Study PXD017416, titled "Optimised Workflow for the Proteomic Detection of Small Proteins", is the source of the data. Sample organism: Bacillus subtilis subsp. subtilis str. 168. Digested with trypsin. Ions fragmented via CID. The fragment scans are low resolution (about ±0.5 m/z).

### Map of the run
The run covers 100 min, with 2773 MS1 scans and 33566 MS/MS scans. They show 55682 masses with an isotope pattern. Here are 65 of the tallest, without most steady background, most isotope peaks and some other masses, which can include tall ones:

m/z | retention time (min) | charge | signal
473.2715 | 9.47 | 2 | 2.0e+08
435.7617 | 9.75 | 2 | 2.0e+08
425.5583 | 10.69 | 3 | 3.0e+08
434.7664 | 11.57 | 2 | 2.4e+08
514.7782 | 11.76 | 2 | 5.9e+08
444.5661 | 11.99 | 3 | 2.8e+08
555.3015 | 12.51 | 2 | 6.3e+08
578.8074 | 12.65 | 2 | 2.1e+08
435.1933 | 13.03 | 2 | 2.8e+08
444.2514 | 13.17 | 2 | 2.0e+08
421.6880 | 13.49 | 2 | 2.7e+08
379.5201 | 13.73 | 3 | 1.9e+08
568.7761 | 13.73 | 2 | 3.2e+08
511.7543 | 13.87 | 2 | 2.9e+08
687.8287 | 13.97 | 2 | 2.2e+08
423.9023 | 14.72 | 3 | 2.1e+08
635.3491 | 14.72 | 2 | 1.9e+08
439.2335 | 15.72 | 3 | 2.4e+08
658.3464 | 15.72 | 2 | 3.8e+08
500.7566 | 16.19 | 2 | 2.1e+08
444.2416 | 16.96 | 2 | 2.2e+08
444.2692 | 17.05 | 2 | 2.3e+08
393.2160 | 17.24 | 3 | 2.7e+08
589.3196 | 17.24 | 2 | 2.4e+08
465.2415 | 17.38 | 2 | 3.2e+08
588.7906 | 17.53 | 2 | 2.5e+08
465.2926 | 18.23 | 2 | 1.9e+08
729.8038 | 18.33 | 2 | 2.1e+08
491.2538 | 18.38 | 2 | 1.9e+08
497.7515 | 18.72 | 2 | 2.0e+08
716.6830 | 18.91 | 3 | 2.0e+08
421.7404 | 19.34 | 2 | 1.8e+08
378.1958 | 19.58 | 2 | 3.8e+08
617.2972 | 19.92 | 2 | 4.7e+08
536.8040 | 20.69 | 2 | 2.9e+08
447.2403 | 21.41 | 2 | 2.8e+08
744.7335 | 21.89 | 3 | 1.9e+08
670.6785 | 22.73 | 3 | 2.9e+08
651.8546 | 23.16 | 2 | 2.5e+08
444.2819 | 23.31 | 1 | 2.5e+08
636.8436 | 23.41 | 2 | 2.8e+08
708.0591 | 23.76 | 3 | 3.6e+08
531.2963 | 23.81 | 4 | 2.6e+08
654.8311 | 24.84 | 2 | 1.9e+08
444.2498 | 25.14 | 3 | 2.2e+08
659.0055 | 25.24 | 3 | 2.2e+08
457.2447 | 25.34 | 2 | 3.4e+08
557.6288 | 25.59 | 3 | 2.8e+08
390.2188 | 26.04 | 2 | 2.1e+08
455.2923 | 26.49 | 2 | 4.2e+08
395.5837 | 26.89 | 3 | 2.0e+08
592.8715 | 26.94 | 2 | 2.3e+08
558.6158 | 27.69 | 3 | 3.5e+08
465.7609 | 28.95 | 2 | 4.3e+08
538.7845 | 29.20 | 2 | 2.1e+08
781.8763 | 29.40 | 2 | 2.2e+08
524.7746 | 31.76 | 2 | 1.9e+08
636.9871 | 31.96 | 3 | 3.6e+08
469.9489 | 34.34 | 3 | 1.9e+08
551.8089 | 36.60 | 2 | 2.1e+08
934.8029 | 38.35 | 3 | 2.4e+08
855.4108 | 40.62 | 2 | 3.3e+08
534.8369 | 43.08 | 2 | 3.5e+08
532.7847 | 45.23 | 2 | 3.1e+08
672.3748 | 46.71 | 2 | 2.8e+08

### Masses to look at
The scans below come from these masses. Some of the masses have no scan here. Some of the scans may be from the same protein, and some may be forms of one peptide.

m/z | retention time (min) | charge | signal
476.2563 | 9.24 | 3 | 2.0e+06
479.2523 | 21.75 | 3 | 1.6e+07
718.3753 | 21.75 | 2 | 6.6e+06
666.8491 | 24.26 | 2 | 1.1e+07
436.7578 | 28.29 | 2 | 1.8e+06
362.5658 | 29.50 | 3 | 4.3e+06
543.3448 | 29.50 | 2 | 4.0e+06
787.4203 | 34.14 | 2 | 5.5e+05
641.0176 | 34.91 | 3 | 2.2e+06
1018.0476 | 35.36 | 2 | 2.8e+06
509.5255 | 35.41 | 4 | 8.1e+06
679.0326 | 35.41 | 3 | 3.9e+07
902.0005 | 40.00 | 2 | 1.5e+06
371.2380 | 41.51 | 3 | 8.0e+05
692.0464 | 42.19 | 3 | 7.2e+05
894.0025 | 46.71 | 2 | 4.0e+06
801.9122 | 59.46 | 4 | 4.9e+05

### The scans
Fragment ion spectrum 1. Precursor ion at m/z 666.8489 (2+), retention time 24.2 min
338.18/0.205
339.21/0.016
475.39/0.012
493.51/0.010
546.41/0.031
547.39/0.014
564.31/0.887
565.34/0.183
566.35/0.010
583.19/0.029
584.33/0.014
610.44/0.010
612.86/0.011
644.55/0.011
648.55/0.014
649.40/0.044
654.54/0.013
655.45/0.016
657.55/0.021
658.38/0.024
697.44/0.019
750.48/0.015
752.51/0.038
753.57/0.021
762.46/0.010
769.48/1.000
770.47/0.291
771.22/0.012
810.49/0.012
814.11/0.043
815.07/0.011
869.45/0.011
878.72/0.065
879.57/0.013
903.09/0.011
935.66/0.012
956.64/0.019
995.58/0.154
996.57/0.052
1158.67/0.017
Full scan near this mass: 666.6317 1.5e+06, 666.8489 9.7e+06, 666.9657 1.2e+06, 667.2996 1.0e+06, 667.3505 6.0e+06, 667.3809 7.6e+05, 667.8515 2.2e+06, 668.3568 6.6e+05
Possible identities: {"RALLEADPEYR": "high, 99%"}
Identified fragments: 338.18 = y(2)+, 546.41 = y(4)-H2O+, 564.31 = y(4)+, 565.34 = y(4)+ iso1, 752.51 = b(7)-NH3+, 753.57 = b(7)-NH3+ iso1, 769.48 = b(7)+, 770.47 = b(7)+ iso1, 995.58 = b(9)+, 996.57 = b(9)+ iso1

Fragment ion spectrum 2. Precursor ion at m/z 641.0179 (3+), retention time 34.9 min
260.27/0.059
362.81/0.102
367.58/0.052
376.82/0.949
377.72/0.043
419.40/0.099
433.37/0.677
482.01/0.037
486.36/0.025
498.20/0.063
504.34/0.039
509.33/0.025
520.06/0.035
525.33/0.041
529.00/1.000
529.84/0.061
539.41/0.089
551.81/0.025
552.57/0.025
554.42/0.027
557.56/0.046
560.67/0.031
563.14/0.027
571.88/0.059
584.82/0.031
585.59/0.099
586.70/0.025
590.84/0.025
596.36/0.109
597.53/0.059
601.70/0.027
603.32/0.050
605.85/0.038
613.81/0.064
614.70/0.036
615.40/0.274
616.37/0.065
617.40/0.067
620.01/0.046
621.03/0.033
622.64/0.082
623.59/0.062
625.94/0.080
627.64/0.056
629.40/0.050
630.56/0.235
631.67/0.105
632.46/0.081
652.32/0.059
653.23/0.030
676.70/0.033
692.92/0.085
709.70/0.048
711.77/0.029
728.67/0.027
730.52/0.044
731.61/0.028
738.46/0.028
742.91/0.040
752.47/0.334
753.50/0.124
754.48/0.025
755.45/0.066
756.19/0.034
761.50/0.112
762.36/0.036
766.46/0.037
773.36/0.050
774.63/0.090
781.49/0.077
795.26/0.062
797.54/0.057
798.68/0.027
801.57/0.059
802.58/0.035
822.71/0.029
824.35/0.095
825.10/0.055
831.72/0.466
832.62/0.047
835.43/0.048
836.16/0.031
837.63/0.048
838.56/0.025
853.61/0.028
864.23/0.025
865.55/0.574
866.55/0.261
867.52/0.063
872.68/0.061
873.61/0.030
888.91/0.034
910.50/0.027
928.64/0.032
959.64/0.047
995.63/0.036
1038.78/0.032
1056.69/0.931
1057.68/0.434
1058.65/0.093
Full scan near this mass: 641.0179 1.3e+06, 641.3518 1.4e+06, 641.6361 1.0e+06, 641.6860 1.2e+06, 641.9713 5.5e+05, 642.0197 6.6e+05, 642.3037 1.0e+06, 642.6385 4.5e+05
Possible identities: {"REISEHIPSAALIEDIK": "high, 99%"}
Identified fragments: 260.27 = y(2)+, 376.82 = b(6)++, 433.37 = b(7)++, 504.34 = y(4)+, 529.00 = y(10)++, 585.59 = y(11)++, 596.36 = b(11)++, 615.40 = b(5)+, 616.37 = b(5)+ iso1, 617.40 = y(5)+, 730.52 = y(6)+, 752.47 = b(6)+, 753.50 = b(6)+ iso1, 801.57 = y(7)+, 802.58 = y(7)+ iso1, 831.72 = b(15)++, 865.55 = b(7)+, 866.55 = b(7)+ iso1, 872.68 = y(8)+, 873.61 = y(8)+ iso1, 959.64 = y(9)+, 1056.69 = y(10)+, 1057.68 = y(10)+ iso1

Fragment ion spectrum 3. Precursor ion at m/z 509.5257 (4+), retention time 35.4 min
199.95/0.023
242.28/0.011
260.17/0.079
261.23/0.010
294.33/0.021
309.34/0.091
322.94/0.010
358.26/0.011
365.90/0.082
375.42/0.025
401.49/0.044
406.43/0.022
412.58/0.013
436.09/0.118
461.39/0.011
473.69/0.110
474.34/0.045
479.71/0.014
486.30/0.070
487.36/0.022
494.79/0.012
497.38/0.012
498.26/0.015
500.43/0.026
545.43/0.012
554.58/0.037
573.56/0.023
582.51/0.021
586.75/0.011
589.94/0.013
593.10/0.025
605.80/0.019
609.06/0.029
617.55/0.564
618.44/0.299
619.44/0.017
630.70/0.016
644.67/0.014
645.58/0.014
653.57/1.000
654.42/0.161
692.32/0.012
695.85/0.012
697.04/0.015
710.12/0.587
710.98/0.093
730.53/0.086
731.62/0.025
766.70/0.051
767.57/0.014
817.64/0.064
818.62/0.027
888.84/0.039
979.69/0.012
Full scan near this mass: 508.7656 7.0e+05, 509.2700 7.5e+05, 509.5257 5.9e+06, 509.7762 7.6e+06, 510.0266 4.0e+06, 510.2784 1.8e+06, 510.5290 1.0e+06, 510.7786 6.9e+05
Relative to scan 2, the neutral mass is about 114.04 Da heavier. Recurring here: scan 2's y(2)+, y(5)+ and y(6)+. Shifted by that mass, divided by the ion's charge: scan 2's b(11)++ to 653.57 (b(12)++ here), b(15)++ to 888.84 (b(16)++ here).
Possible identities: {"NREISEHIPSAALIEDIK": "high, 99%"}
Identified fragments: 260.17 = y(2)+, 309.34 = y(5)++, 375.42 = y(3)+, 401.49 = y(7)++, 436.09 = b(12)+++, 473.69 = y(13)-H2O+++ or b(13)+++, 486.30 = y(4)-H2O+, 573.56 = b(10)-H2O++, 609.06 = b(11)-H2O++, 617.55 = y(5)+, 618.44 = y(5)+ iso1, 653.57 = b(12)++, 710.12 = b(13)++, 730.53 = y(6)+, 731.62 = y(6)+ iso1, 766.70 = b(14)++, 888.84 = b(16)++

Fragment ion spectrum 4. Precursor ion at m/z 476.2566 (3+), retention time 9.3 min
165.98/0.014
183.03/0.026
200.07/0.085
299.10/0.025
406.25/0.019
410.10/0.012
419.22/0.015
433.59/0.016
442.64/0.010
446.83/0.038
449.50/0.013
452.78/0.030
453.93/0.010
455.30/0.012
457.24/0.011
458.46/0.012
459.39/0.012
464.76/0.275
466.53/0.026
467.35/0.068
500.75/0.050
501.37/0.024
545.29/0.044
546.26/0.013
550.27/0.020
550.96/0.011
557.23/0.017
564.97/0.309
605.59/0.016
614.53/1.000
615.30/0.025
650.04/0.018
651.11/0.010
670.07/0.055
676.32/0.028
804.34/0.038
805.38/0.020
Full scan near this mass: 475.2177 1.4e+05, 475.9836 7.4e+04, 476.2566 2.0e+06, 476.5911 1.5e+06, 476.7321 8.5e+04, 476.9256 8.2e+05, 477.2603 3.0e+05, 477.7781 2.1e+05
Possible identities: {"AQVQYYGTGRRK": "fairly high, 90%"}
Identified fragments: 183.03 = b(2)-NH3+, 200.07 = b(2)+, 299.10 = b(3)+, 452.78 = y(11)+++, 500.75 = y(8)++, 564.97 = y(9)++, 614.53 = y(10)++

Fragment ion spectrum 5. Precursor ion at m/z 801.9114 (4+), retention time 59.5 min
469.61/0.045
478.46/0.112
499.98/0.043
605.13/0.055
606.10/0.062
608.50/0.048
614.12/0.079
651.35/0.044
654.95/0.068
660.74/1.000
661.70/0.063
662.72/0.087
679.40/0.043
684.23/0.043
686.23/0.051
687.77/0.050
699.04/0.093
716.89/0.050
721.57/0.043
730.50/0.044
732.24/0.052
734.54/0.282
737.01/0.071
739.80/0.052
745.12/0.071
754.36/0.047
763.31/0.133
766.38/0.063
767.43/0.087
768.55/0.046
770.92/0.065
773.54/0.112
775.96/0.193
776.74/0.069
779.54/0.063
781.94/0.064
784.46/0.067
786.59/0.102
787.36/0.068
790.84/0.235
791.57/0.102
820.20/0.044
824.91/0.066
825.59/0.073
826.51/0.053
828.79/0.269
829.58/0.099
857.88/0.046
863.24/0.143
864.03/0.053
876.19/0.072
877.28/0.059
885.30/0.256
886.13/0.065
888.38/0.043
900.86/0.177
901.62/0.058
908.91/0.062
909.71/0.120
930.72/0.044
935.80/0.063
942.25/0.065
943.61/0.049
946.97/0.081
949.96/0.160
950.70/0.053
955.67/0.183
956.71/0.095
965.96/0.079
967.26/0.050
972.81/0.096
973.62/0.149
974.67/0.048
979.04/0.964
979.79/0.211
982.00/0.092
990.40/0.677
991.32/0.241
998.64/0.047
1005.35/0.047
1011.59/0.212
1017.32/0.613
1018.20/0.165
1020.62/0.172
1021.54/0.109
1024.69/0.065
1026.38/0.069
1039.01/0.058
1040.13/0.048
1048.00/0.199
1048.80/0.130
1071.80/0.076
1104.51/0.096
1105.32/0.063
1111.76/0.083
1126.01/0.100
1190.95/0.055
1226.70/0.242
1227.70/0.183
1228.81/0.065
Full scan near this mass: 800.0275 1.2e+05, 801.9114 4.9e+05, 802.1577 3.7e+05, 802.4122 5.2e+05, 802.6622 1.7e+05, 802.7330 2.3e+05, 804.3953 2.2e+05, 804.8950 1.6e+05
Possible identities: {"VDSFLNH[Carbamidomethyl]QIDPLLMQRIGDEFASRFAK": "low, 40%", "VD[Carbamidomethyl]SFLNHQIDPLLMQRIGDEFASRFAK": "very low, 20%", "[Carbamidomethyl]-VDSFLNHQIDPLLMQRIGDEFASRFAK": "very low, 15%"}
Localization is not certain.
Identified fragments for the first candidate: 478.46 = y(8)++, 608.50 = y(5)+, 660.74 = y(17)+++, 679.40 = y(6)+, 699.04 = y(12)++ or y(18)+++, 763.31 = y(13)++, 828.79 = y(14)++, 885.30 = y(15)++, 955.67 = y(8)+, 956.71 = y(8)+ iso1, 990.40 = y(17)++, 1048.00 = y(18)++, 1104.51 = y(19)++, 1126.01 = b(19)++, 1226.70 = b(10)+, 1227.70 = b(10)+ iso1

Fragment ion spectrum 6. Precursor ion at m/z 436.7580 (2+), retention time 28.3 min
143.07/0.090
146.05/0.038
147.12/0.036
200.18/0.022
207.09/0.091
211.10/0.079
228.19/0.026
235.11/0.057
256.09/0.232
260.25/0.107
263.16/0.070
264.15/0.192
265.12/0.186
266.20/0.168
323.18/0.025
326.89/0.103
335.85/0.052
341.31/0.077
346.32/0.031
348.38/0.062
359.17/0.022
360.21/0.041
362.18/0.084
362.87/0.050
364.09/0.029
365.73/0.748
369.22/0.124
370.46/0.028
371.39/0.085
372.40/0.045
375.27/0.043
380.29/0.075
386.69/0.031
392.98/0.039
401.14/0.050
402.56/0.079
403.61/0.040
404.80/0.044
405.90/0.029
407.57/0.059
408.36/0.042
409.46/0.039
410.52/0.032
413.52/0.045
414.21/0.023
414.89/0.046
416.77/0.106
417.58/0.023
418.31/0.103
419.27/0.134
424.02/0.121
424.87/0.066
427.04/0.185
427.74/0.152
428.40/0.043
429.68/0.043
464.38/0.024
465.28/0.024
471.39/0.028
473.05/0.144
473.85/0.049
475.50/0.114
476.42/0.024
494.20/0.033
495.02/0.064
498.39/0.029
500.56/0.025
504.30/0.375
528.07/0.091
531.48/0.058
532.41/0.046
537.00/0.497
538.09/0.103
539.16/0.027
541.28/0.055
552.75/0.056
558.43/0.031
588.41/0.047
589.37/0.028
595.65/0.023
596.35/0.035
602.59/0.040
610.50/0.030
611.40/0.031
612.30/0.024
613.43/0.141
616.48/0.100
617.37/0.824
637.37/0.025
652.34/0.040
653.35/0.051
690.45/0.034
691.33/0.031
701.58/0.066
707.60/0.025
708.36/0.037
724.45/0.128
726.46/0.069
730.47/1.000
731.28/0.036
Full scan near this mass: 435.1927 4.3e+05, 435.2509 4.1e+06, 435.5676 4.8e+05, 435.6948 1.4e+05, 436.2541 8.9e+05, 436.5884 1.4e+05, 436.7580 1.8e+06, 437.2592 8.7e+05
Relative to scan 2, this peptide measures about 1048.53 Da lighter. The peaks in common include scan 2's y(2)+, y(4)+, y(5)+ and y(6)+.
Possible identities: {"AALIEDIK": "high, 99%"}
Identified fragments: 143.07 = b(2)+, 228.19 = a(3)+, 256.09 = b(3)+, 260.25 = y(2)+, 365.73 = y(6)++, 369.22 = b(4)+, 375.27 = y(3)+, 427.74 = parent-H2O++, 498.39 = b(5)+, 504.30 = y(4)+, 613.43 = b(6)+, 617.37 = y(5)+, 726.46 = b(7)+, 730.47 = y(6)+, 731.28 = y(6)+ iso1

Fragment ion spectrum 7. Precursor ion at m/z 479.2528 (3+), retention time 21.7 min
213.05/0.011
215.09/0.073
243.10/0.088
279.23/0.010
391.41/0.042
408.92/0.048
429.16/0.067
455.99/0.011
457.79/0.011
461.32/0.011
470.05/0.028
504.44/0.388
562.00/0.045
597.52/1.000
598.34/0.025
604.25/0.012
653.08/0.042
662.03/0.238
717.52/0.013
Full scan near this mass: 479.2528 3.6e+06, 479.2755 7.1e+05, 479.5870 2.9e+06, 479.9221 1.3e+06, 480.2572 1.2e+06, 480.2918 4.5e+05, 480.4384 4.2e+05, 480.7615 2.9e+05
Possible identities: {"LEADPEYRTTLK": "high, 99%"}
Identified fragments: 243.10 = b(2)+, 391.41 = y(6)++, 429.16 = b(4)+, 504.44 = y(8)++, 562.00 = y(9)++, 597.52 = y(10)++, 653.08 = y(11)-H2O++, 662.03 = y(11)++

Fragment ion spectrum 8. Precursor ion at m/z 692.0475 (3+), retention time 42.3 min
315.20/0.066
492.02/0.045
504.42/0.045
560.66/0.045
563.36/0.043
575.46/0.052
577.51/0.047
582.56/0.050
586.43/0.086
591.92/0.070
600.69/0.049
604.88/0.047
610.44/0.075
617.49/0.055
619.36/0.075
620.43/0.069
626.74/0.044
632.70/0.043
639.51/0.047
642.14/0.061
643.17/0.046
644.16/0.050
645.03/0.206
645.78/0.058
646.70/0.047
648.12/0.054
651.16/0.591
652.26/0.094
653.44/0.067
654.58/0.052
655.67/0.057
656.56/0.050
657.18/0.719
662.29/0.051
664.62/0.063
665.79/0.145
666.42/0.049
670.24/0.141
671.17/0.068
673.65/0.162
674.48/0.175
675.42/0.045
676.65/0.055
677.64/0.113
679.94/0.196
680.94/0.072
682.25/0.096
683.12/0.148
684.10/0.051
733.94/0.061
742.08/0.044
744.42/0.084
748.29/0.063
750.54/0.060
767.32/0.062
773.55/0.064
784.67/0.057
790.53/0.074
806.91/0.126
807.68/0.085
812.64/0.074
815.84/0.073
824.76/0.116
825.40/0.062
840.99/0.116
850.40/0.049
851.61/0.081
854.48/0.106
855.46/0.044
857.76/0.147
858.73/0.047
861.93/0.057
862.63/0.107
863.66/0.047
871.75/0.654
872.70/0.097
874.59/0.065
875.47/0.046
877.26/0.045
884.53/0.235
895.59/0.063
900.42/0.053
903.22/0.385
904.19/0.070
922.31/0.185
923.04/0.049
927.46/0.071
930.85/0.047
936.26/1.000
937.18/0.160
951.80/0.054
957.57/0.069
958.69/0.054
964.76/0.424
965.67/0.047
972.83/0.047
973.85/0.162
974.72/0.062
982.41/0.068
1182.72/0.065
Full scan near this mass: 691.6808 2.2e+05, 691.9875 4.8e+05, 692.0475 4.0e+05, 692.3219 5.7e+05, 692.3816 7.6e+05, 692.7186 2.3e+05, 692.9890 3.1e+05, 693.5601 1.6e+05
Possible identities: {"[Delta:H(2)C(2)]-LGYRVESLARIQSLEEGK": "medium, 80%"}
Identified fragments: 586.43 = b(10)++, 662.29 = y(6)+, 665.79 = y(12)++, 744.42 = b(6)+, 790.53 = y(7)+, 806.91 = b(14)++, 862.63 = b(15)-H2O++, 871.75 = b(15)++, 903.22 = y(8)+, 904.19 = y(8)+ iso1, 936.26 = b(16)++, 964.76 = b(17)++

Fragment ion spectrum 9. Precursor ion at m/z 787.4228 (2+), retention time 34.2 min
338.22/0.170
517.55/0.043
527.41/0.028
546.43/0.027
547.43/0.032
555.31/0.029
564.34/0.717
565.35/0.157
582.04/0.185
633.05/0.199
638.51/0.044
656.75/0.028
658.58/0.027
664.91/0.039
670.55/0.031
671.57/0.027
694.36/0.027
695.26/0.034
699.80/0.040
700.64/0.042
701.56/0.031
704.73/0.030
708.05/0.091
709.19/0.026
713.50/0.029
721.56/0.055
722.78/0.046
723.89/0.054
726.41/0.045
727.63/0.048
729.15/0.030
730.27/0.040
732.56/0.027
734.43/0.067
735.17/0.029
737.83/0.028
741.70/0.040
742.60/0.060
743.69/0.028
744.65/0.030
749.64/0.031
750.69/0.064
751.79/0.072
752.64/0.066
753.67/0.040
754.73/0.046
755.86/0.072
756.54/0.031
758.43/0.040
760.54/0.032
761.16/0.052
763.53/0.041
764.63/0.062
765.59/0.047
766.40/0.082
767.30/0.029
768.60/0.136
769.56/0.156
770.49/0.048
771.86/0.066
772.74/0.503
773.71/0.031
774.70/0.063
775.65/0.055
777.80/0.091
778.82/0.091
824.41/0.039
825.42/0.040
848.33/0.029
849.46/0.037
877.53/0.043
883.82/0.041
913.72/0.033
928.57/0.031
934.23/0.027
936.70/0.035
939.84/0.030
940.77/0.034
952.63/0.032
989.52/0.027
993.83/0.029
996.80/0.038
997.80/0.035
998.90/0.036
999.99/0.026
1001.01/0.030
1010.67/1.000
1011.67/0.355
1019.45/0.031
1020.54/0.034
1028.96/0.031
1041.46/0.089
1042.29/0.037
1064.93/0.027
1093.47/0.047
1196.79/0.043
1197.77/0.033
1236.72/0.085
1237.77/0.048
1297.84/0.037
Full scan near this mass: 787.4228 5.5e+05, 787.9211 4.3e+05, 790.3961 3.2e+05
Against scan 1, this peptide measures about 241.15 Da heavier. Shared peaks include that scan's y(2)+ and y(4)+. Shifted by that mass: scan 1's b(7)+ to 1010.67 (b(10)+ here), b(9)+ to 1236.72 (b(12)+ here).
Possible identities: {"GIARALLEADPEYR": "fairly high, 95%"}
Identified fragments: 338.22 = y(2)+, 564.34 = y(4)+, 1010.67 = b(10)+, 1011.67 = b(10)+ iso1, 1236.72 = b(12)+, 1237.77 = b(12)+ iso1

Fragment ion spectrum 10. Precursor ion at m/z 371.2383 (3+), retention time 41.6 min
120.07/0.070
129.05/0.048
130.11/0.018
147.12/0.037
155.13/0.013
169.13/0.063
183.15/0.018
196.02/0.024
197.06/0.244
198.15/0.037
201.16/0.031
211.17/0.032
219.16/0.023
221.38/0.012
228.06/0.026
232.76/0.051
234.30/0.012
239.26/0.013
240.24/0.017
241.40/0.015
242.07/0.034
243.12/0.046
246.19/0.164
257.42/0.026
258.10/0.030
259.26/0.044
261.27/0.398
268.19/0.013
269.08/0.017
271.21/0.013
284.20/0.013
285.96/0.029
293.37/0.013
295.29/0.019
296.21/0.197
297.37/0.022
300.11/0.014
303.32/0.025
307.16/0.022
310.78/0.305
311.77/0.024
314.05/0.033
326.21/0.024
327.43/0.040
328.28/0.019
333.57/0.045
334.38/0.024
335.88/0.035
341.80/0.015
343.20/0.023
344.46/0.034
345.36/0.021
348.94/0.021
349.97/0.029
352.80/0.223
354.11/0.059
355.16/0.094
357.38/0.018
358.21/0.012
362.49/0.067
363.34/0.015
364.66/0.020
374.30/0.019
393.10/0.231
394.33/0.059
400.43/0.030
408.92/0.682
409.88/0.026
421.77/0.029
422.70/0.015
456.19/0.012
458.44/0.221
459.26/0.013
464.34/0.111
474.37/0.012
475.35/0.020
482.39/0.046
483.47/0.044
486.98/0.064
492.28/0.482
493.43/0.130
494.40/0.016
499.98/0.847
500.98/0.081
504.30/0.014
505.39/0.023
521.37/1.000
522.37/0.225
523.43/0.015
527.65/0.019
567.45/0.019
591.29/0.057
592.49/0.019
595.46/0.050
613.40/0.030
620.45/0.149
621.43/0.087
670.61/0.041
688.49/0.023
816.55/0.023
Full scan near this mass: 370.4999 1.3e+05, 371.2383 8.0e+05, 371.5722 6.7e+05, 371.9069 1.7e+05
Possible identities: {"[Delta:H(2)C(2)]-LGVPVVFARK": "fairly high, 90%"}
Identified fragments: 120.07 = Imm-F, 147.12 = y(1)+, 169.13 = a(2)+, 197.06 = b(2)+, 261.27 = y(4)++, 296.21 = b(3)+ or b(6)++, 303.32 = y(2)+, 310.78 = y(5)++, 393.10 = b(4)+, 408.92 = y(7)++, 458.44 = y(8)++, 486.98 = y(9)++, 492.28 = b(5)+, 493.43 = b(5)+ iso1, 521.37 = y(4)+, 522.37 = y(4)+ iso1, 591.29 = b(6)+, 592.49 = b(6)+ iso1, 620.45 = y(5)+, 816.55 = y(7)+

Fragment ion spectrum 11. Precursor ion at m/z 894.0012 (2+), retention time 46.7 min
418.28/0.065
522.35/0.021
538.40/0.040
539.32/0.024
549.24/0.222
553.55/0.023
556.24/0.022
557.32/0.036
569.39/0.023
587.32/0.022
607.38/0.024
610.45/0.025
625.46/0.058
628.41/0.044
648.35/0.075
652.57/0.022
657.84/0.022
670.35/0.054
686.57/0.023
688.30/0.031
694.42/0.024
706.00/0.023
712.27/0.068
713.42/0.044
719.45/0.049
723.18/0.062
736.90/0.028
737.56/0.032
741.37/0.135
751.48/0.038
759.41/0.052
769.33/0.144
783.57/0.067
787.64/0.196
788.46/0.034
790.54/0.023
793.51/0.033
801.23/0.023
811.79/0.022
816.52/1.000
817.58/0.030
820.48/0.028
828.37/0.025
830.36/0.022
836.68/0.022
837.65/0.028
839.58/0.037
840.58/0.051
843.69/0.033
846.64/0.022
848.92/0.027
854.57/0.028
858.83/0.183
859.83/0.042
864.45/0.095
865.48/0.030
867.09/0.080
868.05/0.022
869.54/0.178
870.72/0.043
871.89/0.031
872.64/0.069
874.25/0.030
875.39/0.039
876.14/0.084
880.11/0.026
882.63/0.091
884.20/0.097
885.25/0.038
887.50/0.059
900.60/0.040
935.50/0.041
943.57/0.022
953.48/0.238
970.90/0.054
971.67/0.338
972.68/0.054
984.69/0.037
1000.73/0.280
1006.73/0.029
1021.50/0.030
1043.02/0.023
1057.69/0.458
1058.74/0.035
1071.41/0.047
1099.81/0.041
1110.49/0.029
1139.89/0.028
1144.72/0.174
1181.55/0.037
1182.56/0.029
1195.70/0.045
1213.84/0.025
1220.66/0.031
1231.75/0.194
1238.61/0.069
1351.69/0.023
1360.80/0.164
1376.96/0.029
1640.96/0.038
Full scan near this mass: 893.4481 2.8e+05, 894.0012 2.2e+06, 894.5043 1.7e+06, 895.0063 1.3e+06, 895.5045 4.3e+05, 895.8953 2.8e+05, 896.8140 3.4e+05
Possible identities: {"IVTIESSGIAPAVMTGLK": "high, 99%"}
Identified fragments: 418.28 = y(4)+, 538.40 = b(5)-H2O+, 549.24 = y(5)+, 625.46 = b(6)-H2O+, 648.35 = y(6)+, 719.45 = y(7)+, 759.41 = a(8)+, 769.33 = b(8)-H2O+, 787.64 = b(8)+, 788.46 = b(8)+ iso1, 816.52 = y(8)+, 817.58 = y(8)+ iso1, 869.54 = y(9)-H2O+, 870.72 = y(9)-H2O+ iso1, 882.63 = b(9)-H2O+, 887.50 = y(9)+, 900.60 = b(9)+, 953.48 = b(10)-H2O+, 971.67 = b(10)+, 972.68 = b(10)+ iso1, 1000.73 = y(10)+, 1057.69 = y(11)+, 1058.74 = y(11)+ iso1, 1144.72 = y(12)+, 1231.75 = y(13)+, 1360.80 = y(14)+, 1640.96 = b(17)+

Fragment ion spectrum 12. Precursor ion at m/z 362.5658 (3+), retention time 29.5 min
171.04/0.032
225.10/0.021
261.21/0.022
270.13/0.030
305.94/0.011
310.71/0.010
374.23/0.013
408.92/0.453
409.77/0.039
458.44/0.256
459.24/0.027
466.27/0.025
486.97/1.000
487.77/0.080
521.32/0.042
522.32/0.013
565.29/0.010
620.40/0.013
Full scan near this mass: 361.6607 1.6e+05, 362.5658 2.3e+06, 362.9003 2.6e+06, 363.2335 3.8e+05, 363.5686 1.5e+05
Against scan 10, this peptide measures about 26.02 Da lighter. Shared peaks include that scan's y(4)+, y(4)++, y(5)+, y(7)++, y(8)++ and y(9)++. Moved by the same mass: scan 10's b(2)+ to 171.04, b(5)+ to 466.27, b(6)+ to 565.29.
Possible identities: {"LGVPVVFARK": "high, 99%"}
Identified fragments: 171.04 = b(2)+, 261.21 = y(4)++, 270.13 = b(3)+, 374.23 = y(3)+, 408.92 = y(7)++, 458.44 = y(8)++, 466.27 = b(5)+, 486.97 = y(9)++, 521.32 = y(4)+, 522.32 = y(4)+ iso1, 565.29 = b(6)+, 620.40 = y(5)+

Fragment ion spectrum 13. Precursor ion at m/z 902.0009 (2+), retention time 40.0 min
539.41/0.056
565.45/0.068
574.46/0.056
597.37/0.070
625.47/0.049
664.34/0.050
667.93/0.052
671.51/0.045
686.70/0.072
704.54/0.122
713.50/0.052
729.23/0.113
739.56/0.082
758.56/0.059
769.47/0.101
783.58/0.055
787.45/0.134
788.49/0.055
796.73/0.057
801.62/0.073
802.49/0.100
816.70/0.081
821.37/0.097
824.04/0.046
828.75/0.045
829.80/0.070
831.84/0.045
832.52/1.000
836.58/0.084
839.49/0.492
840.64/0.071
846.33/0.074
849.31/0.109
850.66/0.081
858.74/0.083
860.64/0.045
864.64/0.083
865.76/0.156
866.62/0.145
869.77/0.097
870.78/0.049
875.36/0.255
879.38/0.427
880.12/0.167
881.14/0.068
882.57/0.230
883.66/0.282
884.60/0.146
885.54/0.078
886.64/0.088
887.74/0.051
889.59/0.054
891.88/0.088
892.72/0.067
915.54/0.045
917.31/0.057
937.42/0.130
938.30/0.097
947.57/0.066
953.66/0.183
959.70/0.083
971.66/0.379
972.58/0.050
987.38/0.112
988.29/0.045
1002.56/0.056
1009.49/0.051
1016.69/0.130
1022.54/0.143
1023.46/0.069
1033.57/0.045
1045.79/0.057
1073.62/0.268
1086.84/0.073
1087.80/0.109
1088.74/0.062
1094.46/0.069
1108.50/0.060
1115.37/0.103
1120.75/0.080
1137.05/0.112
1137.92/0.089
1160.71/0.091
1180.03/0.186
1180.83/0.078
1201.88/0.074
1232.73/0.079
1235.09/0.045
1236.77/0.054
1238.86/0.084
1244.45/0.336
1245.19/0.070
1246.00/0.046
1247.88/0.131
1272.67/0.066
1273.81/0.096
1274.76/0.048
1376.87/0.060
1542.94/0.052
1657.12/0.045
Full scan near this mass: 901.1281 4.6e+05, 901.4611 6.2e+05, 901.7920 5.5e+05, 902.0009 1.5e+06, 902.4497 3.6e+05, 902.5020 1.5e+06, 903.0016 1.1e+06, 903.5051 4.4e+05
Compared with scan 11, the neutral mass is about 16.00 Da heavier. The peaks in common include that scan's b(8)+ and b(10)+. Shifted by that mass: scan 11's y(5)+ to 565.45, y(6)+ to 664.34, y(8)+ to 832.52, y(10)+ to 1016.69, y(11)+ to 1073.62.
Possible identities: {"IVTIESSGIAPAVM[Oxidation]TGLK": "high, 99%"}
Identified fragments: 565.45 = y(5)+, 625.47 = b(6)-H2O+, 664.34 = y(6)+, 769.47 = b(8)-H2O+, 787.45 = b(8)+, 788.49 = b(8)+ iso1, 832.52 = y(8)+, 882.57 = b(9)-H2O+, 953.66 = b(10)-H2O+, 971.66 = b(10)+, 972.58 = b(10)+ iso1, 1016.69 = y(10)+, 1073.62 = y(11)+, 1160.71 = y(12)+, 1238.86 = b(13)+, 1247.88 = y(13)+, 1376.87 = y(14)+

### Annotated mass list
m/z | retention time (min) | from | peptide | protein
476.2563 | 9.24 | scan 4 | AQVQYYGTGRRK | rpsI
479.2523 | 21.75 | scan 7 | LEADPEYRTTLK | rpsI
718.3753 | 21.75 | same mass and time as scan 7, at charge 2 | LEADPEYRTTLK | rpsI
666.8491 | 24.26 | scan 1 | RALLEADPEYR | rpsI
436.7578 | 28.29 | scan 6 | AALIEDIK | rpsI
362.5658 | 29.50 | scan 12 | LGVPVVFARK | xpt
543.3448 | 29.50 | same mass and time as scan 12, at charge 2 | LGVPVVFARK | xpt
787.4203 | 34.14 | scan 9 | GIARALLEADPEYR | rpsI
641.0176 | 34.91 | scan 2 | REISEHIPSAALIEDIK | rpsI
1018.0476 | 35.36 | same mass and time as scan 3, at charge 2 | NREISEHIPSAALIEDIK | rpsI
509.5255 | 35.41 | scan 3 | NREISEHIPSAALIEDIK | rpsI
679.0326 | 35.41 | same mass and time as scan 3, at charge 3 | NREISEHIPSAALIEDIK | rpsI
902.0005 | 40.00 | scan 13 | IVTIESSGIAPAVM[Oxidation]TGLK | xpt
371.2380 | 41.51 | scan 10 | [Delta:H(2)C(2)]-LGVPVVFARK | xpt
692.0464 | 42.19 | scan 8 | [Delta:H(2)C(2)]-LGYRVESLARIQSLEEGK (uncertain) | xpt, if the peptide is right
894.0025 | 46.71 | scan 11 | IVTIESSGIAPAVMTGLK | xpt
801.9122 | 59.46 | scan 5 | VDSFLNH[Carbamidomethyl]QIDPLLMQRIGDEFASRFAK (only a guess) | xpt, if the peptide is right

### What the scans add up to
- Scans 1, 2, 3, 4, 6, 7 and 9: 7 peptides of Small ribosomal subunit protein uS9 (rpsI, P21470). These scans cover residues 2-13, 32-49 and 82-99 of its 130 residues.
- Scans 10, 11, 12 and 13: 2 peptides of Xanthine phosphoribosyltransferase (xpt, P42085). These scans cover residues 54-81 of its 194 residues. Scans 5 and 8 may belong here too.